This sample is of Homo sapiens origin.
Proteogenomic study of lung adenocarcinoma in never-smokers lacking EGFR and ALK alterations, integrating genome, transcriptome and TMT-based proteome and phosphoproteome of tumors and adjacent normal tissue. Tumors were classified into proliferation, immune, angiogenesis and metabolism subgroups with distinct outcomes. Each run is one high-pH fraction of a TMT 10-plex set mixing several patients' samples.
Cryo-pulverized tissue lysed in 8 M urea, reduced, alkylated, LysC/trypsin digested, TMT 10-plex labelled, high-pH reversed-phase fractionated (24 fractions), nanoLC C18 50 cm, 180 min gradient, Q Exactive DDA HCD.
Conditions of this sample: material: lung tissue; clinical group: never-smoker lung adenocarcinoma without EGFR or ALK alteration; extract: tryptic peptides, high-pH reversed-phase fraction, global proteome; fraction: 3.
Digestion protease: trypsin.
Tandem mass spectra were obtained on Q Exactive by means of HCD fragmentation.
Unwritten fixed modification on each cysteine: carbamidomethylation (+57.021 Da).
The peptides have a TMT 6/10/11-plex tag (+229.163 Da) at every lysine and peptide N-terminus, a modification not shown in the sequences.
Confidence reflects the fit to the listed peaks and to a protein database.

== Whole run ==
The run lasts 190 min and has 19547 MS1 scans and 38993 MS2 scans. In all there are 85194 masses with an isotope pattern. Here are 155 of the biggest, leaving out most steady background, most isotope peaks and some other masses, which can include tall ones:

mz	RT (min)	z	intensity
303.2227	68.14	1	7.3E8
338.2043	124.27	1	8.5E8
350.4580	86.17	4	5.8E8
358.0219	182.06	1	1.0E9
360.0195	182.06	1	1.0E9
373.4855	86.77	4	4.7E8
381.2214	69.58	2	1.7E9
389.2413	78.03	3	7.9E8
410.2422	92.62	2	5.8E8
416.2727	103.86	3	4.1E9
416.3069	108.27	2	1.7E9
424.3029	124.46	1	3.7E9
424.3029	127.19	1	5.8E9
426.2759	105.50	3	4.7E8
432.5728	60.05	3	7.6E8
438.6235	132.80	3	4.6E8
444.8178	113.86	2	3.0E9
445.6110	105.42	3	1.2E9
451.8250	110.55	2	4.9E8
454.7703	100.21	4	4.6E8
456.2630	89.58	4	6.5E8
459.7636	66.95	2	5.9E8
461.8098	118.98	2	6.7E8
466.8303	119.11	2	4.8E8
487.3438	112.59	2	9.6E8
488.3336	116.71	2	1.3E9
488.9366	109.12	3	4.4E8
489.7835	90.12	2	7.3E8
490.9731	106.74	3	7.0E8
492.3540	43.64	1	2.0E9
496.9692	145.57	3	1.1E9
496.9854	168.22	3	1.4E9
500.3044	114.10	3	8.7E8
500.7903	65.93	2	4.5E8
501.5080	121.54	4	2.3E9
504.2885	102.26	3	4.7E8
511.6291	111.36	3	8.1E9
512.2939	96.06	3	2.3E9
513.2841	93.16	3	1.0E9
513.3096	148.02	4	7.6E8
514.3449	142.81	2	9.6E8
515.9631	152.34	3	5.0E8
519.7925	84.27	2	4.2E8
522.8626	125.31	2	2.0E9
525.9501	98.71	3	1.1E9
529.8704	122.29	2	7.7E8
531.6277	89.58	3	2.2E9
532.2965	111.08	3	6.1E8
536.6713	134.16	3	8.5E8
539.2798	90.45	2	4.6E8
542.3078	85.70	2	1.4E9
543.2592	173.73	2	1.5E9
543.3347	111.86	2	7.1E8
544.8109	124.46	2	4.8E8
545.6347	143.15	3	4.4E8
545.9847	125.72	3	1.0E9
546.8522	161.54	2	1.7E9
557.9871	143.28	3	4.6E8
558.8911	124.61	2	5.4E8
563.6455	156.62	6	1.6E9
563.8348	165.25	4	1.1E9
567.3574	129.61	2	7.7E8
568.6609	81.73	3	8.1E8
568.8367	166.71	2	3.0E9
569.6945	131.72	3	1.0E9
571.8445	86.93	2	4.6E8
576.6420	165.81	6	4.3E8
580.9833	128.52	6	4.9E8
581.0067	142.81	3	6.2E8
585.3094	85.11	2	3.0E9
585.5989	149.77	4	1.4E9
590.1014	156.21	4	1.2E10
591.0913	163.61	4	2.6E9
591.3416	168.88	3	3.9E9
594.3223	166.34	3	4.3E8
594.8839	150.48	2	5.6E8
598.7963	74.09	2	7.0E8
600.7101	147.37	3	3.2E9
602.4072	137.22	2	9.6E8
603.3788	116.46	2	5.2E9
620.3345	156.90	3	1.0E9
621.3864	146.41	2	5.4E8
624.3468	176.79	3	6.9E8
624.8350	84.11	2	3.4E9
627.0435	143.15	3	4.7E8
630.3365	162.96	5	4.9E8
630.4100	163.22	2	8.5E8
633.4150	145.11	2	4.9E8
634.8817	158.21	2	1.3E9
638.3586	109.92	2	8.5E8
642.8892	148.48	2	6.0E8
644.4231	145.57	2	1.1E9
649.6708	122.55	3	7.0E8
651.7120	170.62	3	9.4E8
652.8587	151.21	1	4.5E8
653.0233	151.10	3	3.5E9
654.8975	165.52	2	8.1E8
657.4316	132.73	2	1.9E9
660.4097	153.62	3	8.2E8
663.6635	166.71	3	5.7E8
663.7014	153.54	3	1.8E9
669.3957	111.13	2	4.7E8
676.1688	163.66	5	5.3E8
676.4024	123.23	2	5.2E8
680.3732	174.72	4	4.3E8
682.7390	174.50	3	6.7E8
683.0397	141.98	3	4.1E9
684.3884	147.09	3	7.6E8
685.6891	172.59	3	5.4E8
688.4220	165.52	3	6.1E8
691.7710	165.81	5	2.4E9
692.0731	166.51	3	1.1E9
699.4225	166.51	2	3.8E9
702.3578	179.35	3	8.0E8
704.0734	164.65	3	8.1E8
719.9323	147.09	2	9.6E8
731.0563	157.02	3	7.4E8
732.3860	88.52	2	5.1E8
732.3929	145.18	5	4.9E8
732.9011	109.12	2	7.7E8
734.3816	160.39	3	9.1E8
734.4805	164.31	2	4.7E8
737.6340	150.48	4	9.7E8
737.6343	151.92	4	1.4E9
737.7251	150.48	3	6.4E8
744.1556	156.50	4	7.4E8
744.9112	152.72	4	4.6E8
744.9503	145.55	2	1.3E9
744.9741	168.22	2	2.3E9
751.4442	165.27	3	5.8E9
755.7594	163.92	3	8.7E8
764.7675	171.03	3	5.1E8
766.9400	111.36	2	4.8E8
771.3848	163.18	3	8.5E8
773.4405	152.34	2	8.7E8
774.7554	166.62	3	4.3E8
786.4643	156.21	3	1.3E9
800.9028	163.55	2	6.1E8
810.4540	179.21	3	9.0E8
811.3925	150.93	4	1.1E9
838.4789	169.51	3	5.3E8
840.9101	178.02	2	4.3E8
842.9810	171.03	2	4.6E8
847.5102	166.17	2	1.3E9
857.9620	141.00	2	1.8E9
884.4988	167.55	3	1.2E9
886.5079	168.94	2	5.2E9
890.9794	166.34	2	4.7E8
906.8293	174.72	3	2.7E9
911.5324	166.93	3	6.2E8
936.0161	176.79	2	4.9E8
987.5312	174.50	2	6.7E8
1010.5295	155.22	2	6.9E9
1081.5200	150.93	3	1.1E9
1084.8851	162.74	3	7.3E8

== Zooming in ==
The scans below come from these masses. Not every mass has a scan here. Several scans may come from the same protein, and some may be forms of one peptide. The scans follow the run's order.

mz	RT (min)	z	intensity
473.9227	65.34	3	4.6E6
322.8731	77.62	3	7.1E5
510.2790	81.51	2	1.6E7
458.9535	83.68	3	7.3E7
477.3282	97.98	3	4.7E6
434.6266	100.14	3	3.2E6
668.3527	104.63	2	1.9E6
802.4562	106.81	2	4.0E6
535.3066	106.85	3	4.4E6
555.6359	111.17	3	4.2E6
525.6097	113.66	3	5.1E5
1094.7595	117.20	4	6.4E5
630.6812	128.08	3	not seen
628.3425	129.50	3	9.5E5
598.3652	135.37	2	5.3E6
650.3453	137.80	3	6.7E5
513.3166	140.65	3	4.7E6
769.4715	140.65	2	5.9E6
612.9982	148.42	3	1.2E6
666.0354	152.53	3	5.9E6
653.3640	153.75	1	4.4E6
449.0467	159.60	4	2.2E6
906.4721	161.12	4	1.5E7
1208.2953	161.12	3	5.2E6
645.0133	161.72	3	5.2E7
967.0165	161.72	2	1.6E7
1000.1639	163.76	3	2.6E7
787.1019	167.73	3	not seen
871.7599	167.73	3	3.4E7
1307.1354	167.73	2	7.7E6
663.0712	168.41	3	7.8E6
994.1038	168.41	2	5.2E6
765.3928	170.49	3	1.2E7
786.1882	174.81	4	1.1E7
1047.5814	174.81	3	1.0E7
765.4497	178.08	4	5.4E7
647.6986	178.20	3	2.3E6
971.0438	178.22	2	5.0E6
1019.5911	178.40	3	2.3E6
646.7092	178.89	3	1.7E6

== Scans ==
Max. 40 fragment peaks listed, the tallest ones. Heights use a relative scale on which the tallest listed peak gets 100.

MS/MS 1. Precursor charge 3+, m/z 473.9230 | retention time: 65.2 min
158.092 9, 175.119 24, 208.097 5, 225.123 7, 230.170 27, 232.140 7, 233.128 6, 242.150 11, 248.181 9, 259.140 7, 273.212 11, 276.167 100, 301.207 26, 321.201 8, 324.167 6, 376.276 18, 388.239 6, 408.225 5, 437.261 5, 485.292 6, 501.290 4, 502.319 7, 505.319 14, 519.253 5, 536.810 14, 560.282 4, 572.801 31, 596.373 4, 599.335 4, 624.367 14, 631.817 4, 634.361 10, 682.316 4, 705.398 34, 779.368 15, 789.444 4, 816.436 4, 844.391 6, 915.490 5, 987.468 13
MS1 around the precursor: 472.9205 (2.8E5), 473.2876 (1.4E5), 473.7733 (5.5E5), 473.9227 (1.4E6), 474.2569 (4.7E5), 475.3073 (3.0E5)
Identified fragments: y1 (175.119), y2 (276.167), y4 (519.253), y5 (682.316), y6 (779.368), y9^2 (560.282), b1 (301.207), b3 (485.292), b4^2 (321.201), b8^2 (572.801), y1-NH3 (158.092), y2-NH3 (259.140), b4-NH3 (624.367), a1 (273.212), intact tag (230.170)
Call: APSRPYQDTR (confidence 99%)

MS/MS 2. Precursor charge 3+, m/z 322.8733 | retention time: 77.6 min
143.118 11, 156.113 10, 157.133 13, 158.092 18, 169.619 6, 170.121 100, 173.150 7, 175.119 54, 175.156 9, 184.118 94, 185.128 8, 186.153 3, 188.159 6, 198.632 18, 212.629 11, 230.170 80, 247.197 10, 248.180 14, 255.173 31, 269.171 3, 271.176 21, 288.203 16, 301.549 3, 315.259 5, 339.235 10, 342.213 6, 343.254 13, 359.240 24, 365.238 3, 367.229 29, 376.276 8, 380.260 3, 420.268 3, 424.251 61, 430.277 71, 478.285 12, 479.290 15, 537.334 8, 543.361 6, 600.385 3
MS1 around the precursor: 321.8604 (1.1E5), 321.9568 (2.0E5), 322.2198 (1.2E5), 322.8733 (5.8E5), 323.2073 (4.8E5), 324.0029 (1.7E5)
Identified fragments: y1 (175.119), y2 (288.203), y3 (359.240), y4 (430.277), y5 (543.361), y6 (600.385), b1 (367.229), b1^2 (184.118), b2 (424.251), b2^2 (212.629), b3 (537.334), b3^2 (269.171), y1-NH3 (158.092), y2-NH3 (271.176), y3-NH3 (342.213), a1 (339.235), int. LA-CO (157.133), int. LA (185.128), intact tag (230.170)
Call: HGLAALR (confidence 50%); else HGIAAIR (confidence 50%)

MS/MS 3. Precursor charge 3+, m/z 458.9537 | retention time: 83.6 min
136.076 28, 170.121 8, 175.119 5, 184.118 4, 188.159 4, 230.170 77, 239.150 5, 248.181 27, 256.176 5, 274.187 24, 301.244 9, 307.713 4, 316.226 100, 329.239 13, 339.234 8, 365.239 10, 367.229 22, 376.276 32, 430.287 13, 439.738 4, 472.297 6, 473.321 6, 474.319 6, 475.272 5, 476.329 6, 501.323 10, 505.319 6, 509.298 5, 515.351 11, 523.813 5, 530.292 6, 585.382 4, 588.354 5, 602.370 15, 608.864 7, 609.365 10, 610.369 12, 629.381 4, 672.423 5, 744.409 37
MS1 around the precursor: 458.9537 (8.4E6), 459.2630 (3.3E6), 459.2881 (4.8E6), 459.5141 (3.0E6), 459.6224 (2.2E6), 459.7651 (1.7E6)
Identified fragments: y1 (376.276), y3^2 (316.226), y7^2 (523.813), b1 (329.239), b2 (430.287), b3 (501.323), b4 (629.381), b5 (744.409), y2-NH3 (515.351), y3-NH3^2 (307.713), a1 (301.244), int. VR (256.176), intact tag (230.170)
Call: VTAQDVRK (confidence 98%)

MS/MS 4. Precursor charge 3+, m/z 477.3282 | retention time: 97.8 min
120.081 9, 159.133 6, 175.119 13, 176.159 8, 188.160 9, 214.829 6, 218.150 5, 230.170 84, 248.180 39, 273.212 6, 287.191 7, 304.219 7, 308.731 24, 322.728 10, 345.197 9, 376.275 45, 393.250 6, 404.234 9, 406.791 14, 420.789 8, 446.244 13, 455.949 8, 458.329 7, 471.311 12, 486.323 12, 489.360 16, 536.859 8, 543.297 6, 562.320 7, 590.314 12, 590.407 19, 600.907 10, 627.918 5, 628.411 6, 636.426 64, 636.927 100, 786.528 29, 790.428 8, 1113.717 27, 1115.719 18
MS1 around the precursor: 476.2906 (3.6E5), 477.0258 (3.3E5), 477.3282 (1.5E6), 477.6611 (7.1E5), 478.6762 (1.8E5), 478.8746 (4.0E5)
Identified fragments: y1 (376.275), y2 (489.360), y3 (590.407), y5 (786.528), b1 (287.191), b2^2 (322.728), b4^2 (420.789), b5^2 (471.311), intact tag (230.170)
Call: GKPVTLK (confidence 99%)

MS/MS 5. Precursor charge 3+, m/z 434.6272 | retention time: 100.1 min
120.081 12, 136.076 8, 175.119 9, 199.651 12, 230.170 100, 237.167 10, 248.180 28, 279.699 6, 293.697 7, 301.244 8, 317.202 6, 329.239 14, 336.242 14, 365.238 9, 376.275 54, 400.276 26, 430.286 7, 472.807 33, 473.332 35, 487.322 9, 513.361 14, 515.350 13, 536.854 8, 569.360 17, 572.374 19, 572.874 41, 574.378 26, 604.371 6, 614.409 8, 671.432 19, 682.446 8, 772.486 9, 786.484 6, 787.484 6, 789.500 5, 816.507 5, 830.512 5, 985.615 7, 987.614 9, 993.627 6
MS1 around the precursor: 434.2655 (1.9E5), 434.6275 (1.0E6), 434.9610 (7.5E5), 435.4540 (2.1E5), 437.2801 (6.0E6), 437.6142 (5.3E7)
Identified fragments: y1 (376.275), y7^2 (487.322), b1 (329.239), b2 (400.276), b3 (513.361), b4 (614.409), b5 (671.432), y2-NH3 (515.350), y5-NH3 (772.486), a1 (301.244), intact tag (230.170)
Call: VALTGVRK (confidence 99%)

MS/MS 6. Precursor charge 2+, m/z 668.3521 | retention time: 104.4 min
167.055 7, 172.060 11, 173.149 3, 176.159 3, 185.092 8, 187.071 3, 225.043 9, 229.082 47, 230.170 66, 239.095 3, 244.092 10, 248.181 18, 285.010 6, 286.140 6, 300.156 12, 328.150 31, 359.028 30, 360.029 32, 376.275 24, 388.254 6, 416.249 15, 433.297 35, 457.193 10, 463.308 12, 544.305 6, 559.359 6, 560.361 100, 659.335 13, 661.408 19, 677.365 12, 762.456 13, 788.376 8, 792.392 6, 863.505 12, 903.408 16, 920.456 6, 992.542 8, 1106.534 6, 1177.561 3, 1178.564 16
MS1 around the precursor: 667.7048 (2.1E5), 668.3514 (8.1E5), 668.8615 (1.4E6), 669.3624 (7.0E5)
Identified fragments: y1 (376.275), y2 (433.297), y4 (677.365), y5 (792.392), y6 (920.456), b1 (416.249), b2 (544.305), b3 (659.335), b4 (788.376), b5 (903.408), a1 (388.254), intact tag (230.170)
Call: WQDEDGK (confidence 99%)

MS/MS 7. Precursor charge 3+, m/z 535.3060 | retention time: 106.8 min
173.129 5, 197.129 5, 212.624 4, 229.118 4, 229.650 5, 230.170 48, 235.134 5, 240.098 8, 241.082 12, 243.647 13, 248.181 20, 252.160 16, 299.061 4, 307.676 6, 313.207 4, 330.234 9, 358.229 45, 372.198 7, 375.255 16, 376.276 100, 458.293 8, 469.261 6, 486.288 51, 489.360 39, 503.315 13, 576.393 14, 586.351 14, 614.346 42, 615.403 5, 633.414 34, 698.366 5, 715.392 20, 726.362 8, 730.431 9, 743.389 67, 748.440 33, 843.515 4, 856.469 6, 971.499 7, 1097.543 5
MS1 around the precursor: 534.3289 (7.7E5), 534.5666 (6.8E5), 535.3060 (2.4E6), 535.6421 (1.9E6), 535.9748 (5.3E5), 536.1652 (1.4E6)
Identified fragments: y1 (376.276), y2 (489.360), y3 (576.393), y4 (633.414), y5 (748.440), b1 (358.229), b2 (486.288), b3 (614.346), b4 (743.389), b5 (856.469), b6 (971.499), y4-H2O (615.403), y5-H2O (730.431), y6-H2O (843.515), b2-NH3 (469.261), b4-NH3 (726.362), b8-H2O (1097.543), a1 (330.234), a2 (458.293), a3 (586.351), a4 (715.392), int. LD (229.118), intact tag (230.170)
Call: QQQELDGSLK (confidence 99%)

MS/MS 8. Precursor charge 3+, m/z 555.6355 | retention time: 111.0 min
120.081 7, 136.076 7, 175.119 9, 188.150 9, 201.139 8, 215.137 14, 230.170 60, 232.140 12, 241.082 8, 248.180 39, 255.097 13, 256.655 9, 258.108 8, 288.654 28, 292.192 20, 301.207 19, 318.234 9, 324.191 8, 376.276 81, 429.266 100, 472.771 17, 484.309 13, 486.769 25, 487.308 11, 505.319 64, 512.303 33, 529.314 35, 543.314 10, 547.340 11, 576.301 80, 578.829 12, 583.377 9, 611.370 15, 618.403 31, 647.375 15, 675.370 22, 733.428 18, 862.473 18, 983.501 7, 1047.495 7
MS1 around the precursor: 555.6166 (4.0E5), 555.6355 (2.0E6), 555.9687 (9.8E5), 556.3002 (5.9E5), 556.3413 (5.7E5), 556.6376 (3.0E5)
Identified fragments: y1 (376.276), y2 (505.319), y3 (618.403), y4 (733.428), y5 (862.473), b1 (301.207), b2 (429.266), b3 (576.301), b4 (675.370), b7 (1047.495), y2-H2O (487.308), b3-CH4SO (512.303), b4-CH4SO (611.370), b7-CH4SO (983.501), a4 (647.375), int. QE (258.108), intact tag (230.170)
Call: AQM[+15.9949]VQEDLEK (confidence 99%)

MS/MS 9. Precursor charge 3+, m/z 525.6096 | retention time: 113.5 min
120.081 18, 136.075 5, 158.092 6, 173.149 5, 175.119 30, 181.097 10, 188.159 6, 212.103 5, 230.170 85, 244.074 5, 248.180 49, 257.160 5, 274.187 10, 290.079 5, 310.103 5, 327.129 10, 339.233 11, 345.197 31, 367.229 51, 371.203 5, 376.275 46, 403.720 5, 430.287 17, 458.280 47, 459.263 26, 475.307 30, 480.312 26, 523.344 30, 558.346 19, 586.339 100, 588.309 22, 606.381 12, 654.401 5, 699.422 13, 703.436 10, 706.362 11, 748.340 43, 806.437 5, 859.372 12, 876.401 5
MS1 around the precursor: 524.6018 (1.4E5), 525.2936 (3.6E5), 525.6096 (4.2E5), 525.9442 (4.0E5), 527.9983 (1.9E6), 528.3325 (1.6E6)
Identified fragments: y1 (175.119), y2 (274.187), y4 (459.263), y5 (588.309), y6 (748.340), y7 (876.401), b1 (345.197), b2 (458.280), b3 (586.339), b4 (699.422), y1-NH3 (158.092), y2-NH3 (257.160), y3-NH3 (371.203), y7-NH3 (859.372), a2 (430.287), a3 (558.346), int. CE (290.079), intact tag (230.170)
Call: DLQLQCEANVR (confidence 99%)

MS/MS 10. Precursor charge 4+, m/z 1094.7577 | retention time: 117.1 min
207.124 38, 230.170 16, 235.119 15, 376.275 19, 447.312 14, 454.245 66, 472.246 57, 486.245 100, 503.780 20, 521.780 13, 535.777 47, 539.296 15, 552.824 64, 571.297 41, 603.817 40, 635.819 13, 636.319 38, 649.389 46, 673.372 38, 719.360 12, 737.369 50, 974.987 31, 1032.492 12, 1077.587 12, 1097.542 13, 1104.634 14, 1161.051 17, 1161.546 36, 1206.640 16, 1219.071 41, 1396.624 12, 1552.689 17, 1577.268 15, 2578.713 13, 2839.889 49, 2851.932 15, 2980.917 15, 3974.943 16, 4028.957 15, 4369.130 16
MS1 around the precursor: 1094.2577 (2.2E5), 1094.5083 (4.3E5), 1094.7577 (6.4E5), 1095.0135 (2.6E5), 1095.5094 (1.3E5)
Identified fragments: y1 (376.275), y2 (447.312), y4 (649.389), y8 (1104.634), y8^2 (552.824), y17^2 (974.987), y18^2 (1032.492), y20^2 (1161.051), y27^2 (1552.689), b4 (636.319), b5 (737.369), b7^2 (486.245), b8^2 (535.777), b9^2 (571.297), b10^2 (635.819), b5-CH4SO (673.372), b5-H2O (719.360), b9-CH4SO (1077.587), int. PH-CO (207.124), int. PH (235.119), intact tag (230.170), y20^2 M+1 (1161.546)
Call: TAM[+15.9949]STPHVAEPAENEQDEQDENGAEASADLRADAMAK with an M+2 precursor (confidence 70%); else TAM[+15.9949]STPHVAEPAEN[+0.9840]EQDEQDENGAEASADLRADAMAK with an M+1 precursor (confidence 10%)

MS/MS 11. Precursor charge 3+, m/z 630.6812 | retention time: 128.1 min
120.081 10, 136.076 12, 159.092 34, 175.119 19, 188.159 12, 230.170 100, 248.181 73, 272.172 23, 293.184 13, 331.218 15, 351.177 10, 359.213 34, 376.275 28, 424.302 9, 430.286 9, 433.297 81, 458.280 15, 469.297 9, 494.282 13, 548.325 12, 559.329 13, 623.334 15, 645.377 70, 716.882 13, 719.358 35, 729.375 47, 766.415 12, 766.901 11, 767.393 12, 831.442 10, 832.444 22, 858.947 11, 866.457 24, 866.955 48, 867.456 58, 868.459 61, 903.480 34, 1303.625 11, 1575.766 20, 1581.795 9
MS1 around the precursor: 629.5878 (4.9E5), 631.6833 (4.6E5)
Identified fragments: y1 (376.275), y2 (433.297), y3 (548.325), y4 (645.377), y6^2 (494.282), y10^2 (716.882), y11^2 (766.415), b1 (359.213), b2 (458.280), b3 (559.329), b4 (719.358), b5 (832.444), b6 (903.480), b8^2 (623.334), b10^2 (729.375), a1 (331.218), a2 (430.286), imm W (159.092), intact tag (230.170)
Call: EVTCLAWRPDGK (confidence 99%)

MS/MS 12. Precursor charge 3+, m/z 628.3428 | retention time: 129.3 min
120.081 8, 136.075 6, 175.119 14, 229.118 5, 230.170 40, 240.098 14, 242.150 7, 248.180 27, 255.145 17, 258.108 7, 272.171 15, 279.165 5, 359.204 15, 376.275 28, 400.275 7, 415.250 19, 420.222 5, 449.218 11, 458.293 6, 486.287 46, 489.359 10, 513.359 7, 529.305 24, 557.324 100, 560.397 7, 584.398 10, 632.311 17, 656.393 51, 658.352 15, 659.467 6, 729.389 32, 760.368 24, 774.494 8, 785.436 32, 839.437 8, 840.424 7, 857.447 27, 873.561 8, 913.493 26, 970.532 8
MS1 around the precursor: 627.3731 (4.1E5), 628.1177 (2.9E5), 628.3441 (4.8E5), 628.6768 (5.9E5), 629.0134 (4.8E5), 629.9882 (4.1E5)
Identified fragments: y1 (175.119), y2 (272.171), y3 (359.204), y5 (529.305), y6 (658.352), y7 (729.389), y8 (857.447), y9 (970.532), b2 (415.250), b3 (486.287), b4 (557.324), b5 (656.393), b6 (785.436), b7 (913.493), y2-NH3 (255.145), y8-H2O (839.437), y8-NH3 (840.424), y8-H2O^2 (420.222), a3 (458.293), int. VQ[+0.9840] (229.118), int. QL (242.150), int. Q[+0.9840]Q (258.108), intact tag (230.170)
Call: GQAAVQ[+0.9840]QLQAEGLSPR (confidence 98%)

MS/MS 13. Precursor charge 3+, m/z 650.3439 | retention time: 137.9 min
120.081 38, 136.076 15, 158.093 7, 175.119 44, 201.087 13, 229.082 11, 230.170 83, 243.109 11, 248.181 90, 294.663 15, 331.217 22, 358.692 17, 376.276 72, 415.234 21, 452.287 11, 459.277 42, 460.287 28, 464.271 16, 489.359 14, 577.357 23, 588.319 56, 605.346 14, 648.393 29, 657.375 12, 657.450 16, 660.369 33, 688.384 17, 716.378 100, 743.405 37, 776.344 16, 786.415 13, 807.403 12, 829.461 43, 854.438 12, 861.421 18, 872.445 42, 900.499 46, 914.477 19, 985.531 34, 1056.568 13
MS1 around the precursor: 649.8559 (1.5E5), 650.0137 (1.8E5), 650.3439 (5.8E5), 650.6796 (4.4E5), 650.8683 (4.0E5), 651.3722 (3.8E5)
Identified fragments: y1 (175.119), y4 (460.287), y6 (660.369), y7 (807.403), b1 (331.217), b2 (459.277), b3 (588.319), b4 (716.378), b5 (829.461), b6 (900.499), y1-NH3 (158.093), y7-CH4SO (743.405), y8-CH4SO (872.445), y9-CH4SO (985.531), y10-CH4SO (1056.568), a4 (688.384), intact tag (230.170)
Call: TQEQLALEM[+15.9949]AELTAR (confidence 99%)

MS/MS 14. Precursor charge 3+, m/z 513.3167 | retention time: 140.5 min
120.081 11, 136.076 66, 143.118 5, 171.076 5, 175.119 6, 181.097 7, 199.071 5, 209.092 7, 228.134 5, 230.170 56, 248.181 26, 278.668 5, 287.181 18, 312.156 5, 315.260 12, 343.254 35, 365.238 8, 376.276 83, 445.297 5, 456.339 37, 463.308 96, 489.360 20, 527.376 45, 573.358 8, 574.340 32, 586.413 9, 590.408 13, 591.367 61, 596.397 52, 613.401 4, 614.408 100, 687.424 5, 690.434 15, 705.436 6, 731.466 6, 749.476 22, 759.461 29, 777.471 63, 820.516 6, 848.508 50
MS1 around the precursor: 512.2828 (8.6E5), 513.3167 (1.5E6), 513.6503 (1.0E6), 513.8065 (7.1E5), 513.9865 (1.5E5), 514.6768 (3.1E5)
Identified fragments: y1 (376.276), y2 (463.308), y3 (591.367), y4 (690.434), b1 (343.254), b2 (456.339), b3 (527.376), b4 (614.408), b5 (777.471), b6 (848.508), y2-H2O (445.297), y3-H2O (573.358), y3-NH3 (574.340), y3-H2O^2 (287.181), b4-H2O (596.397), b5-H2O (759.461), a1 (315.260), a4 (586.413), a5 (749.476), a6 (820.516), int. VQ (228.134), imm Y (136.076), intact tag (230.170)
Call: LLASYAVQSK (confidence 99%)

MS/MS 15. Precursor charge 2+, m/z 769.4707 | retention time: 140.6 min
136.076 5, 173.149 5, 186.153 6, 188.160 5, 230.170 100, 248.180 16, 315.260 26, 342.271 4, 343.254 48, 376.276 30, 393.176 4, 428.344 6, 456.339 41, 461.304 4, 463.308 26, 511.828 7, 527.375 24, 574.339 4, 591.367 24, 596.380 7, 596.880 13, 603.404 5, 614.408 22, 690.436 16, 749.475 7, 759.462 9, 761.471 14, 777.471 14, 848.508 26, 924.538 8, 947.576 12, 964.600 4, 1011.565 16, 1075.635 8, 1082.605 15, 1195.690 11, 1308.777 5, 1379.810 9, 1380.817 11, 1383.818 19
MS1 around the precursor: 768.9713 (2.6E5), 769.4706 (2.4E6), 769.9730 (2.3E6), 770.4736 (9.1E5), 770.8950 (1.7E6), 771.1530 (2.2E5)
Same neutral mass as scan 14, in a different charge state and at about the same time. Recurring here: that scan's b3, b4, b5, b6, y1, y2, y3 and y4.
Identified fragments: y1 (376.276), y2 (463.308), y3 (591.367), y4 (690.436), y5 (761.471), y6 (924.538), y7 (1011.565), y8 (1082.605), y9 (1195.690), b1 (343.254), b2 (456.339), b3 (527.375), b4 (614.408), b5 (777.471), b6 (848.508), b7 (947.576), b8 (1075.635), y3-NH3 (574.339), b5-H2O (759.462), a1 (315.260), a2 (428.344), a5 (749.475), int. ASYA (393.176), imm Y (136.076), intact tag (230.170)
Call: LLASYAVQSK (confidence 99%)

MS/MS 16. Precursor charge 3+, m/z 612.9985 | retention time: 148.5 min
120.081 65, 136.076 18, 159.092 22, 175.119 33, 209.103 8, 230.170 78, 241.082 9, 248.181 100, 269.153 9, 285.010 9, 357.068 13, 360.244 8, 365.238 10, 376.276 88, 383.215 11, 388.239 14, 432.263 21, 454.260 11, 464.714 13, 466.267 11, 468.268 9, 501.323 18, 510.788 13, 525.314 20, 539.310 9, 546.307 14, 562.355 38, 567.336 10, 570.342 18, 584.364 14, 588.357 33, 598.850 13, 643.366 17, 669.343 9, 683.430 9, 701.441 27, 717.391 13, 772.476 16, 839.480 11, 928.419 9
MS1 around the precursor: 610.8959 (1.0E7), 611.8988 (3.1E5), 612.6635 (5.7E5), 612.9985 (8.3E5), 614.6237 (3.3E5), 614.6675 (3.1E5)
Identified fragments: y1 (376.276), y2 (562.355), b2 (388.239), b3 (501.323), b4 (588.357), b5 (701.441), b6 (772.476), b4-H2O (570.342), b5-H2O (683.430), a2 (360.244), imm W (159.092), intact tag (230.170)
Call: SAISLAEDEEWK with an M+1 precursor (confidence 90%); else SAISIAEDEEWK with an M+1 precursor (confidence 10%)

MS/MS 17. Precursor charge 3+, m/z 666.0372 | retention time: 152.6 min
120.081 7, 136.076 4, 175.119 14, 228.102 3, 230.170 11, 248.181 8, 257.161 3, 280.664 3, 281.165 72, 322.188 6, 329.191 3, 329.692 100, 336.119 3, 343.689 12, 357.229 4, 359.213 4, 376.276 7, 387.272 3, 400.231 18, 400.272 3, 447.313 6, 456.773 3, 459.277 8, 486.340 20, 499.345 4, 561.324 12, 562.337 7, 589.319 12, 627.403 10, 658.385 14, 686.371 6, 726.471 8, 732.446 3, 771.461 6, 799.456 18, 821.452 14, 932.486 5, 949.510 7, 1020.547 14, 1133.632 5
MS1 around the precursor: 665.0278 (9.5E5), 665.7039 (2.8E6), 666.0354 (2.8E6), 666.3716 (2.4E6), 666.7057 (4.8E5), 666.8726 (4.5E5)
Identified fragments: y1 (175.119), y3 (387.272), y4 (486.340), y6 (658.385), y7 (821.452), y8 (949.510), y9 (1020.547), y10 (1133.632), b1 (359.213), y2-NH3 (257.161), y8-NH3 (932.486), b3-CH4SO (589.319), b4-CH4SO (686.371), b5-CH4SO (799.456), int. YGD (336.119), imm F (120.081), imm Y (136.076), intact tag (230.170)
Call: EM[+15.9949]FPIIAQYGDVLVR (confidence 85%)

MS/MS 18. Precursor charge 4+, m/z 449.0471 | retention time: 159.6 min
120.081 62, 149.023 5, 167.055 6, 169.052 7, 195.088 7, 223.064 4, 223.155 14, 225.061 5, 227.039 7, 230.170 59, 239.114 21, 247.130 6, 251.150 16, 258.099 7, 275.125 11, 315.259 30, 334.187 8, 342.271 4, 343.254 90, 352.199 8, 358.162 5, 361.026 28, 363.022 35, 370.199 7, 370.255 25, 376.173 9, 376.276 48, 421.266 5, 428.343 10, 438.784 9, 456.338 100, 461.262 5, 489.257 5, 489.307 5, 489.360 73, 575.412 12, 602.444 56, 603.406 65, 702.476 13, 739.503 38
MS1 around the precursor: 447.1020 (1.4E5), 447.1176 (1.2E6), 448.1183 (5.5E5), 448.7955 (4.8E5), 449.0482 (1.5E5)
Identified fragments: y1 (376.276), y2 (489.360), y3 (602.444), y4 (739.503), y4^2 (370.255), y5^2 (438.784), y6^2 (489.307), b1 (343.254), b2 (456.338), b3 (603.406), b4 (702.476), a1 (315.259), a2 (428.343), a3 (575.412), int. HL-CO (223.155), int. TH (239.114), int. HH-CO (247.130), int. HL (251.150), int. HH (275.125), int. ITH-H2O (334.187), int. ITH (352.199), int. THH-H2O (358.162), int. THH (376.173), int. ITHH (489.257), imm F (120.081), intact tag (230.170)
Call: IIFVITHHLLK with an M+1 precursor (confidence 99%)

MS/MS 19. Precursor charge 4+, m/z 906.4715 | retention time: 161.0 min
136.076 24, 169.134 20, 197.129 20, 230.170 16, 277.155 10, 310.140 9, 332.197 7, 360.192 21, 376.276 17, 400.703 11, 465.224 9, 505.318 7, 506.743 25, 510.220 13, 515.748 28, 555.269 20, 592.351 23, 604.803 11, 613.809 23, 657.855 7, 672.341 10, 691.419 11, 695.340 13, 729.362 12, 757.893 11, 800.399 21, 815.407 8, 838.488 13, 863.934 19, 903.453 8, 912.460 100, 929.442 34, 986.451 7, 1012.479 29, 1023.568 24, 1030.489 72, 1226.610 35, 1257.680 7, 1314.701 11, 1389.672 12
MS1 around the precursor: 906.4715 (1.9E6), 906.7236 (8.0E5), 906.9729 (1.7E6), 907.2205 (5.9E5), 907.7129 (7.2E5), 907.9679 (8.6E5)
Identified fragments: y1 (376.276), y2 (505.318), y3 (592.351), y4 (691.419), y5 (838.488), y7 (1023.568), y9 (1257.680), y10 (1314.701), y10^2 (657.855), y12^2 (757.893), y13^2 (815.407), y14^2 (863.934), y15^2 (912.460), b4 (672.341), b5 (729.362), b6 (800.399), b7 (929.442), b8 (1030.489), b10 (1226.610), b11 (1389.672), y15-H2O^2 (903.453), b8-H2O (1012.479), int. PV-CO (169.134), int. PV (197.129), int. YL (277.155), int. PPD (310.140), int. PVY (360.192), int. PPDAE (510.220), imm Y (136.076), intact tag (230.170)
Call: SPEEGAETPVYLALLPPDAEGPHGQFVSEK (confidence 99%)

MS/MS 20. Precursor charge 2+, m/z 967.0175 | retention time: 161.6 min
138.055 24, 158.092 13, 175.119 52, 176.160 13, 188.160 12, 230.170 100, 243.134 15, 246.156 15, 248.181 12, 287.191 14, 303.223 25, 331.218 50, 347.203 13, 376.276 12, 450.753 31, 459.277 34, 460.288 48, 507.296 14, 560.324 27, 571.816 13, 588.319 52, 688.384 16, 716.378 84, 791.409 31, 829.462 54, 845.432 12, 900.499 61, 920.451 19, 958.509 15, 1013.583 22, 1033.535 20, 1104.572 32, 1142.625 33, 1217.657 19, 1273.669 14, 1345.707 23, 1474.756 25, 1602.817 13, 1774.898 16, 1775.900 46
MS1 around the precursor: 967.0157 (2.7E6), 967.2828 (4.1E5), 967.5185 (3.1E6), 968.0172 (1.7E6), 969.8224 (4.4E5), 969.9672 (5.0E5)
Against scan 13, this peptide measures about 15.99 Da lighter. Shared peaks include that scan's b1, b2, b3, b4, b5, b6, y1 and y4. Moved by the same mass: scan 13's y7 to 791.409.
Identified fragments: y1 (175.119), y2 (246.156), y3 (347.203), y4 (460.288), y7 (791.409), y8 (920.451), y9 (1033.535), y10 (1104.572), y11 (1217.657), y12 (1345.707), y13 (1474.756), y14 (1602.817), b1 (331.218), b2 (459.277), b3 (588.319), b4 (716.378), b5 (829.462), b6 (900.499), b7 (1013.583), b8 (1142.625), b9 (1273.669), y1-NH3 (158.092), a1 (303.223), a3 (560.324), a4 (688.384), prec-NH3^2 (958.509), int. LE (243.134), intact tag (230.170)
Call: TQEQLALEMAELTAR (confidence 99%)

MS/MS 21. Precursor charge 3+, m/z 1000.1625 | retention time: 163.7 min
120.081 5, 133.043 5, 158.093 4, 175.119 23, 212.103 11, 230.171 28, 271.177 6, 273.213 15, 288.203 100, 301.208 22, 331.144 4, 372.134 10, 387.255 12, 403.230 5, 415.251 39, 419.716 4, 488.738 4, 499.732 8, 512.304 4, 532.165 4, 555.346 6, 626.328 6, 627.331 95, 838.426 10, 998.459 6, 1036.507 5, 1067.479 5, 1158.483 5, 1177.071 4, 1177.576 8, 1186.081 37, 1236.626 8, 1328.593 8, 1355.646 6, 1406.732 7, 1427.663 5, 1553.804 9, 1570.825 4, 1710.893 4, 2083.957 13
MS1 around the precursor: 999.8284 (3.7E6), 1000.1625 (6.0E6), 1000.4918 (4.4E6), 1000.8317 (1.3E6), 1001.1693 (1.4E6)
Identified fragments: y1 (175.119), y2 (288.203), y3 (403.230), y13 (1570.825), y20^2 (1186.081), b1 (301.208), b2 (415.251), b3 (512.304), b4 (627.331), b6 (838.426), b7 (998.459), b8 (1158.483), b10 (1328.593), b11 (1427.663), b22^2 (1355.646), y1-NH3 (158.093), y2-NH3 (271.177), y8-NH3 (1036.507), y10-NH3 (1236.626), y12-NH3 (1406.732), y13-NH3 (1553.804), y20-H2O^2 (1177.071), y20-NH3^2 (1177.576), a1 (273.213), a2 (387.255), int. NP (212.103), int. CLG (331.144), int. PNC (372.134), int. PNCC (532.165), imm F (120.081), imm C(cam) (133.043), intact tag (230.171)
Call: ANPDPNCCLGVFGLSLYTTERDLR with an M+1 precursor (confidence 99%)

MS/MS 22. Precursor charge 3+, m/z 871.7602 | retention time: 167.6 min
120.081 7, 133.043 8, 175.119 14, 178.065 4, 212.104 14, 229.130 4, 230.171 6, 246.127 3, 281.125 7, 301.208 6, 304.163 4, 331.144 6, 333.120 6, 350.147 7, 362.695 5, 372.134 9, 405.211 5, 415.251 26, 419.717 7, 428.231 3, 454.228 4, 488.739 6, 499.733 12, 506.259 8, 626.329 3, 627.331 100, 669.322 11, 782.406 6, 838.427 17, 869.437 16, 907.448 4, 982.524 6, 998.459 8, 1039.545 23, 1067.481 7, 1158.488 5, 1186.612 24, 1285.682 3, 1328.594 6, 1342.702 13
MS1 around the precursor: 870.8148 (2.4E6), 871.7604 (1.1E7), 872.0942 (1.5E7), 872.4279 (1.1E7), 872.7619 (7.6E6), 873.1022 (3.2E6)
Identified fragments: y1 (175.119), y2 (304.163), y3 (405.211), y4 (506.259), y5 (669.322), y6 (782.406), y7 (869.437), y8 (982.524), y9 (1039.545), y10 (1186.612), y11 (1285.682), y12 (1342.702), b1 (301.208), b2 (415.251), b4 (627.331), b6 (838.427), b7 (998.459), b8 (1158.488), b10 (1328.594), int. NP (212.104), int. CLG (331.144), int. PNC (372.134), imm F (120.081), imm C(cam) (133.043), intact tag (230.171)
Call: ANPDPNCCLGVFGLSLYTTER (confidence 99%)

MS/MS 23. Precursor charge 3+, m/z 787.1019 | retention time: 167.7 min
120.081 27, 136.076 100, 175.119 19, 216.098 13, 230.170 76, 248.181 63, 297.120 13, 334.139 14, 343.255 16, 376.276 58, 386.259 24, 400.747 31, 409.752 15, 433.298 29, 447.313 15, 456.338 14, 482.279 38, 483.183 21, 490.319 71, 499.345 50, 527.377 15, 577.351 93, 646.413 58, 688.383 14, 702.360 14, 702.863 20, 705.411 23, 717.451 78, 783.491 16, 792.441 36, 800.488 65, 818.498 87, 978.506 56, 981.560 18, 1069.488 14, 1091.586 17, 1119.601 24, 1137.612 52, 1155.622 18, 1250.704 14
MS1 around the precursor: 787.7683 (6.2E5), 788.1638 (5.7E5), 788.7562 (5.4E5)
Identified fragments: y1 (376.276), y2 (433.298), y3 (490.319), y4 (577.351), y5 (705.411), y6 (792.441), y8 (978.506), y9 (1091.586), b2 (386.259), b3 (499.345), b4 (646.413), b5 (717.451), b6 (818.498), b7 (981.560), b9 (1155.622), y5-NH3 (688.383), b6-H2O (800.488), b9-H2O (1137.612), b10-H2O (1250.704), int. SQ (216.098), imm F (120.081), imm Y (136.076), intact tag (230.170)
Call: GVIFATYSSLIGESQSGGK (confidence 99%)

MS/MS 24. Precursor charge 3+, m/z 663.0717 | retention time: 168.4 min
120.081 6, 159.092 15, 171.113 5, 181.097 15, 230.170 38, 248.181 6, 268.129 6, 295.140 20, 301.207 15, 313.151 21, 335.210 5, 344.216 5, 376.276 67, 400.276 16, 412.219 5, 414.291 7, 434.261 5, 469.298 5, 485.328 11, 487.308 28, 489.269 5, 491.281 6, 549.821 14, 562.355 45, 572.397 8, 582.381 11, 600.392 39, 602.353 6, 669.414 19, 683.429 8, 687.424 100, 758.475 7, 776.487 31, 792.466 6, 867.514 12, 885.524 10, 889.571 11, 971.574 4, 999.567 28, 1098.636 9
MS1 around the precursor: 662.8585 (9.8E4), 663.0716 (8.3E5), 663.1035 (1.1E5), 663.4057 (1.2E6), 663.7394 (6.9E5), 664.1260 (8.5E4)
Identified fragments: y1 (376.276), y2 (562.355), y4 (776.487), y5 (889.571), b1 (301.207), b2 (400.276), b3 (487.308), b4 (600.392), b5 (687.424), b7 (885.524), b8 (999.567), b9 (1098.636), y4-H2O (758.475), b3-H2O (469.298), b4-H2O (582.381), b5-H2O (669.414), b7-H2O (867.514), a4 (572.397), a8 (971.574), int. PTN-H2O (295.140), int. PTN (313.151), int. PTNV (412.219), imm W (159.092), intact tag (230.170)
Call: AVSISPTNVILTWK (confidence 99%)

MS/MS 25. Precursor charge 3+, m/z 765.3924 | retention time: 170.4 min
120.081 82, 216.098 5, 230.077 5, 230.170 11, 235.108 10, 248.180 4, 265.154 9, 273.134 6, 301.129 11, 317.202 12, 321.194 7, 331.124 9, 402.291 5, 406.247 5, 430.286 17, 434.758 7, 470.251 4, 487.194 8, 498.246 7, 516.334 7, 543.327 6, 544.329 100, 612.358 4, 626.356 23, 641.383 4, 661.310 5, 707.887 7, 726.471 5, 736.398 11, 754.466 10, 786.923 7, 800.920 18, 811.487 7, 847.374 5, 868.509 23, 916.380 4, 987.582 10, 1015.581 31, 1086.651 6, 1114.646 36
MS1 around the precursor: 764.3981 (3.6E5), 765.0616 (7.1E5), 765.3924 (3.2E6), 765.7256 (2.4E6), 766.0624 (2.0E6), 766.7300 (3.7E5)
Identified fragments: y2 (265.154), b1 (317.202), b2 (430.286), b3 (544.329), b4 (641.383), b5 (754.466), b6 (811.487), b7 (868.509), b8 (1015.581), b9 (1114.646), b10^2 (626.356), b11^2 (707.887), b12^2 (736.398), b13^2 (800.920), a2 (402.291), a3 (516.334), a5 (726.471), a8 (987.582), a9 (1086.651), int. TN (216.098), int. ND (230.077), int. HY-CO (273.134), int. HY (301.129), int. TND (331.124), int. HYGE (487.194), imm F (120.081), intact tag (230.170)
Call: SINPLGGFVHYGEVTNDFV (confidence 99%)

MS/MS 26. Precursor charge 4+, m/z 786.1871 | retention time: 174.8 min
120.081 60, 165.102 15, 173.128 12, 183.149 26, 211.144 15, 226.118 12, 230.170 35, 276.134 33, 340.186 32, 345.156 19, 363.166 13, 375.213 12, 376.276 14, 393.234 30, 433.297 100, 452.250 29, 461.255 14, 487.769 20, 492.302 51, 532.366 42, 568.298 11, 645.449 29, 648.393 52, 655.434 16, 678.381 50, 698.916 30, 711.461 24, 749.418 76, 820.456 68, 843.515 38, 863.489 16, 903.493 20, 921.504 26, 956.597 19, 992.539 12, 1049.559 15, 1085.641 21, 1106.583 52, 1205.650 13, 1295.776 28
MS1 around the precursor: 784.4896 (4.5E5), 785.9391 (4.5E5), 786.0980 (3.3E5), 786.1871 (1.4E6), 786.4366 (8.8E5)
Identified fragments: y1 (376.276), y2 (433.297), y3 (532.366), y4 (645.449), b1 (393.234), b2 (492.302), b3 (678.381), b4 (749.418), b5 (820.456), b6 (921.504), b7 (992.539), b8 (1049.559), b9 (1106.583), b10 (1205.650), y6-CH4SO (843.515), y7-CH4SO (956.597), y8-CH4SO (1085.641), y10-CH4SO (1295.776), b6-H2O (903.493), int. PI-CO (183.149), int. PI (211.144), int. FQ (276.134), int. PIE (340.186), int. FQS-H2O (345.156), int. FQS (363.166), int. PIEID (568.298), imm F (120.081), intact tag (230.170)
Call: YVWAATAGGVFQSITPIEIDM[+15.9949]IVGK with an M+1 precursor (confidence 90%); else YVWAATAGGVFQSITP[+15.9949]IEIDMIVGK with an M+1 precursor (confidence 10%)

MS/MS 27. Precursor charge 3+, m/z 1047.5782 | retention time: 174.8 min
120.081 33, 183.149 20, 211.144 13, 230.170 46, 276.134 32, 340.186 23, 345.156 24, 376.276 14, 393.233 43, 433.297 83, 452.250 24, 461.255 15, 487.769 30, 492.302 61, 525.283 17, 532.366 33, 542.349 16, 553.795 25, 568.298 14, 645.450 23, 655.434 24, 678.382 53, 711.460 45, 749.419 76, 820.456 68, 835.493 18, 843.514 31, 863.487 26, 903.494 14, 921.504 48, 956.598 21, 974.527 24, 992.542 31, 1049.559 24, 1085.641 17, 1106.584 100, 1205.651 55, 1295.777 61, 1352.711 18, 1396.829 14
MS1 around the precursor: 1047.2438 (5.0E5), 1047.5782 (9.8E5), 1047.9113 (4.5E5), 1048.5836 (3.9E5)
Identified fragments: y1 (376.276), y2 (433.297), y3 (532.366), y4 (645.450), b1 (393.233), b2 (492.302), b3 (678.382), b4 (749.419), b5 (820.456), b6 (921.504), b7 (992.542), b8 (1049.559), b9 (1106.584), b10 (1205.651), b11 (1352.711), y6-CH4SO (843.514), y7-CH4SO (956.598), y8-CH4SO (1085.641), y10-CH4SO (1295.777), y11-CH4SO (1396.829), b6-H2O (903.494), b7-H2O (974.527), int. PI-CO (183.149), int. PI (211.144), int. FQ (276.134), int. PIE (340.186), int. PIEID (568.298), imm F (120.081), intact tag (230.170)
Call: YVWAATAGGVFQSITPIEIDM[+15.9949]IVGK (confidence 99%)

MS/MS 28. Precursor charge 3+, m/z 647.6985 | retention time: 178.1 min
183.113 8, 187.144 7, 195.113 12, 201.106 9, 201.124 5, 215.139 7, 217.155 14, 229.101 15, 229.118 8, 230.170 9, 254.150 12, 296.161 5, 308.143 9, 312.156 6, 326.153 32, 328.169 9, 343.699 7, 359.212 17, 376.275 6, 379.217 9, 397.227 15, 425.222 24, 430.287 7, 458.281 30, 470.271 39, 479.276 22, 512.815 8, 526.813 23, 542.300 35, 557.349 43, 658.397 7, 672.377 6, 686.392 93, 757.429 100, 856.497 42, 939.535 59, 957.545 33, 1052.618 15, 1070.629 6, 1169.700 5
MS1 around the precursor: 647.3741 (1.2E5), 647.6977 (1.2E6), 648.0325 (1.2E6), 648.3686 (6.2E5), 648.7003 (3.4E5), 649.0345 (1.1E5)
Identified fragments: y2 (217.155), y5 (542.300), b1 (359.212), b2 (458.281), b3 (557.349), b4 (686.392), b5 (757.429), b6 (856.497), b7 (957.545), b8 (1070.629), b9 (1169.700), b7-H2O (939.535), b8-H2O (1052.618), a2 (430.287), a4 (658.397), int. VT-H2O (183.113), int. TI-CO (187.144), int. PP (195.113), int. PM-CO (201.106), int. VT (201.124), int. TI (215.139), int. PM (229.101), int. VE (229.118), int. TPP (296.161), int. PPM (326.153), int. PMV (328.169), int. PPMV (425.222), intact tag (230.170)
Call: EVVEAVTIVETPPMVV (confidence 99%)

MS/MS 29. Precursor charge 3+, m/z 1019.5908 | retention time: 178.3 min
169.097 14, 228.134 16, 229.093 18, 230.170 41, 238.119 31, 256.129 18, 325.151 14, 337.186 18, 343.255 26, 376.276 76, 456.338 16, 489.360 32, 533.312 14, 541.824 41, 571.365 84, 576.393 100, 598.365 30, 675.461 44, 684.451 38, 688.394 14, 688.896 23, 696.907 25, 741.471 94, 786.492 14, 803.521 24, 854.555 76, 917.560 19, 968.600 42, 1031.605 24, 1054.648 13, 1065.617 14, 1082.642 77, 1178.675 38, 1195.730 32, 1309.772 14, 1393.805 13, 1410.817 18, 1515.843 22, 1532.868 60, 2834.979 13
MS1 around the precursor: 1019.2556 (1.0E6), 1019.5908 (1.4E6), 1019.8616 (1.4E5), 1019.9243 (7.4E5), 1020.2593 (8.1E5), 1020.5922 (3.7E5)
Identified fragments: y1 (376.276), y2 (489.360), y3 (576.393), y4 (675.461), y5 (803.521), y6 (917.560), y7 (1031.605), y8 (1178.675), y12 (1532.868), b1 (343.255), b2 (456.338), b3 (571.365), b4 (684.451), b5 (741.471), b6 (854.555), b7 (968.600), b8 (1082.642), b9 (1195.730), b10 (1309.772), b11 (1410.817), y5-NH3 (786.492), y12-NH3 (1515.843), b8-NH3 (1065.617), a8 (1054.648), int. PA (169.097), int. LN (228.134), int. NN (229.093), int. PAS-H2O (238.119), int. PAS (256.129), intact tag (230.170)
Call: IIDLGLNNLNTLPASVFNNQVSLK with an M+1 precursor (confidence 99%)

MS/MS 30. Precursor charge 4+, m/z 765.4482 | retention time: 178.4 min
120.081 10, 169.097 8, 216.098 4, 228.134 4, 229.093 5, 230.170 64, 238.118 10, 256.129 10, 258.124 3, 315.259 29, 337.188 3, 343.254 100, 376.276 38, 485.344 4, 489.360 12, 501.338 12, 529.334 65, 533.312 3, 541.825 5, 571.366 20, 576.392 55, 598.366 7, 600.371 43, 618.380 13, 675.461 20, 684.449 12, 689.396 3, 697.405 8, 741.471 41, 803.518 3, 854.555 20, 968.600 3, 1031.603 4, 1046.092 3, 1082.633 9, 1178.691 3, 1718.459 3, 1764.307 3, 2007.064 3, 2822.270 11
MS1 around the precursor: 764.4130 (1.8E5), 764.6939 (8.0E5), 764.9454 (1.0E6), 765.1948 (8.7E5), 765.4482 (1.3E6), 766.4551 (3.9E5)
Identified fragments: y1 (376.276), y2 (489.360), y3 (576.392), y4 (675.461), y5 (803.518), y7 (1031.603), b1 (343.254), b3 (571.366), b4 (684.449), b5 (741.471), b6 (854.555), b7 (968.600), b8 (1082.633), a1 (315.259), int. PA (169.097), int. NT (216.098), int. LN (228.134), int. NN (229.093), int. PAS-H2O (238.118), int. PAS (256.129), imm F (120.081), intact tag (230.170)
Call: IIDLGLNNLNTLPASVFNNQVSLK with an M+3 precursor (confidence 98%)

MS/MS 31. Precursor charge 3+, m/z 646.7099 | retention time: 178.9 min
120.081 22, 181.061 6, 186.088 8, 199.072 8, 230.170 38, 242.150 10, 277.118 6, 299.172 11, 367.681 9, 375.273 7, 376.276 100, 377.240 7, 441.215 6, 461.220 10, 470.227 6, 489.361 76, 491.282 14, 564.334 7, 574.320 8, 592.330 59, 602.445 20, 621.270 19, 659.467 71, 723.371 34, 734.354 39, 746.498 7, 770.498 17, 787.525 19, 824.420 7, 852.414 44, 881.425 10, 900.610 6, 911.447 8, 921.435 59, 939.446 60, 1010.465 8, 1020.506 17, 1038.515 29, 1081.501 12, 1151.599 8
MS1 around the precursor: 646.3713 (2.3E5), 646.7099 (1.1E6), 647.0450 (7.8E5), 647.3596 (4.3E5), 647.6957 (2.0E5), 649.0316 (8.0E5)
Identified fragments: y1 (376.276), y2 (489.361), y3 (602.445), y4 (659.467), y5 (787.525), y6 (900.610), b1 (377.240), b2 (491.282), b3 (592.330), b4 (723.371), b5 (852.414), b6 (939.446), b7 (1038.515), b8 (1151.599), y5-NH3 (770.498), b3-H2O (574.320), b6-H2O (921.435), b7-H2O (1020.506), a3 (564.334), a5 (824.420), a6 (911.447), int. QG (186.088), int. LQ (242.150), int. LQG (299.172), imm F (120.081), intact tag (230.170)
Call: FNTMESVLQGLLK (confidence 99%)

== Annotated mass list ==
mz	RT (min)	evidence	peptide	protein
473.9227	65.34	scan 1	APSRPYQDTR	TJP2
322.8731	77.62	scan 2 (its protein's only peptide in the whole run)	HGLAALR (I or L uncertain)	ELK3 (or a close relative) (rests on one peptide)
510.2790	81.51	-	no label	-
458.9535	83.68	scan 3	VTAQDVRK	MSN
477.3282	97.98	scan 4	GKPVTLK	CYP3A5 (or a close relative)
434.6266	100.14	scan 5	VALTGVRK	PTPRJ
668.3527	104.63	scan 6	WQDEDGK	RPL3
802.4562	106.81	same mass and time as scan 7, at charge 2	QQQELDGSLK	SLK
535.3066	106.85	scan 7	QQQELDGSLK	SLK
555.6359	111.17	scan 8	AQM[+15.9949]VQEDLEK	MSN
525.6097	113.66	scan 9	DLQLQCEANVR	SLK
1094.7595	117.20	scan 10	TAM[+15.9949]STPHVAEPAENEQDEQDENGAEASADLRADAMAK with an M+2 precursor (uncertain)	MSN
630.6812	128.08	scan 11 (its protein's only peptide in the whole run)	EVTCLAWRPDGK	ANAPC4 (rests on one peptide)
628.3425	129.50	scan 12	GQAAVQ[+0.9840]QLQAEGLSPR	CBR1 (or a close relative)
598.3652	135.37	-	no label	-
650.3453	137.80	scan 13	TQEQLALEM[+15.9949]AELTAR	MSN
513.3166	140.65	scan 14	LLASYAVQSK	MSN
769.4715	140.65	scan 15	LLASYAVQSK	MSN
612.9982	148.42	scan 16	SAISLAEDEEWK with an M+1 precursor	CYP3A5 (or a close relative)
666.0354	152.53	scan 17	EM[+15.9949]FPIIAQYGDVLVR	CYP3A5
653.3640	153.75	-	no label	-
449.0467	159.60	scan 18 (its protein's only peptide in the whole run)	IIFVITHHLLK with an M+1 precursor	TLR3 (rests on one peptide)
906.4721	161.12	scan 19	SPEEGAETPVYLALLPPDAEGPHGQFVSEK	CBR1
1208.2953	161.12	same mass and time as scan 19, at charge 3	SPEEGAETPVYLALLPPDAEGPHGQFVSEK	CBR1
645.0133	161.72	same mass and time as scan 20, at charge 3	TQEQLALEMAELTAR	MSN
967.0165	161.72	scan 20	TQEQLALEMAELTAR	MSN
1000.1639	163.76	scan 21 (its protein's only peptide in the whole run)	ANPDPNCCLGVFGLSLYTTERDLR with an M+1 precursor	TRA2B (rests on one peptide)
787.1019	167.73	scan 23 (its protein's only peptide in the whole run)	GVIFATYSSLIGESQSGGK	SBNO1 (rests on one peptide)
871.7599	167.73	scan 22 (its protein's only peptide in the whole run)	ANPDPNCCLGVFGLSLYTTER	TRA2B (rests on one peptide)
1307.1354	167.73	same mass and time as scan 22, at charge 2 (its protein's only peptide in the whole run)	ANPDPNCCLGVFGLSLYTTER	TRA2B (rests on one peptide)
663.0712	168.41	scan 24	AVSISPTNVILTWK	PTPRJ
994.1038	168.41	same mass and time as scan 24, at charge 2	AVSISPTNVILTWK	PTPRJ
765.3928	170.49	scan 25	SINPLGGFVHYGEVTNDFV	RPL3
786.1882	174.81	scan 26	YVWAATAGGVFQSITPIEIDM[+15.9949]IVGK with an M+1 precursor (site uncertain)	PFN2 (or a close relative)
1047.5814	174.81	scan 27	YVWAATAGGVFQSITPIEIDM[+15.9949]IVGK	PFN2 (or a close relative)
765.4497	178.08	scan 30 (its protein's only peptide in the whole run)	IIDLGLNNLNTLPASVFNNQVSLK with an M+3 precursor	TLR3 (rests on one peptide)
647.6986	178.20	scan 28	EVVEAVTIVETPPMVV	RPL3
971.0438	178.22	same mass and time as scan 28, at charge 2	EVVEAVTIVETPPMVV	RPL3
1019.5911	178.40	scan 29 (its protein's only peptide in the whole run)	IIDLGLNNLNTLPASVFNNQVSLK with an M+1 precursor	TLR3 (rests on one peptide)
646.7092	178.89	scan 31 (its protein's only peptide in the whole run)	FNTMESVLQGLLK	MUC16 (rests on one peptide)

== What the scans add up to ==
- Scans 3, 8, 10, 13, 14, 15 and 20: 5 peptides of Moesin (MSN, P26038). These scans cover residues 65-72, 124-133, 413-427, 449-458 and 465-501 of its 577 residues.
- Scans 4, 16 and 17: 3 peptides of Cytochrome P450 3A5 (CYP3A5, P20815). These scans cover residues 116-127, 144-158 and 167-173 of its 502 residues. 2 of the peptides could also come from a close relative.
- Scans 5 and 24: 2 peptides of Receptor-type tyrosine-protein phosphatase eta (PTPRJ, Q12913). These scans cover residues 127-140 and 215-222 of its 1337 residues.
- Scans 6, 25 and 28: 3 peptides of Large ribosomal subunit protein uL3 (RPL3, P39023). These scans cover residues 71-86, 137-143 and 313-331 of its 403 residues.
- Scans 7 and 9: 2 peptides of STE20-like serine/threonine-protein kinase (SLK, Q9H2G2). These scans cover residues 967-976 and 1133-1143 of its 1235 residues.
- Scans 12 and 19: 2 peptides of Carbonyl reductase [NADPH] 1 (CBR1, P16152). These scans cover residues 43-58 and 243-272 of its 277 residues. 1 of the peptides could also come from a close relative.
- Scans 18, 29 and 30: 2 peptides of Toll-like receptor 3 (TLR3, O15455). These scans cover residues 590-613 and 813-823 of its 904 residues.
- Scans 21 and 22: 2 peptides of Transformer-2 protein homolog beta (TRA2B, P62995). These scans cover residues 112-135 of its 288 residues.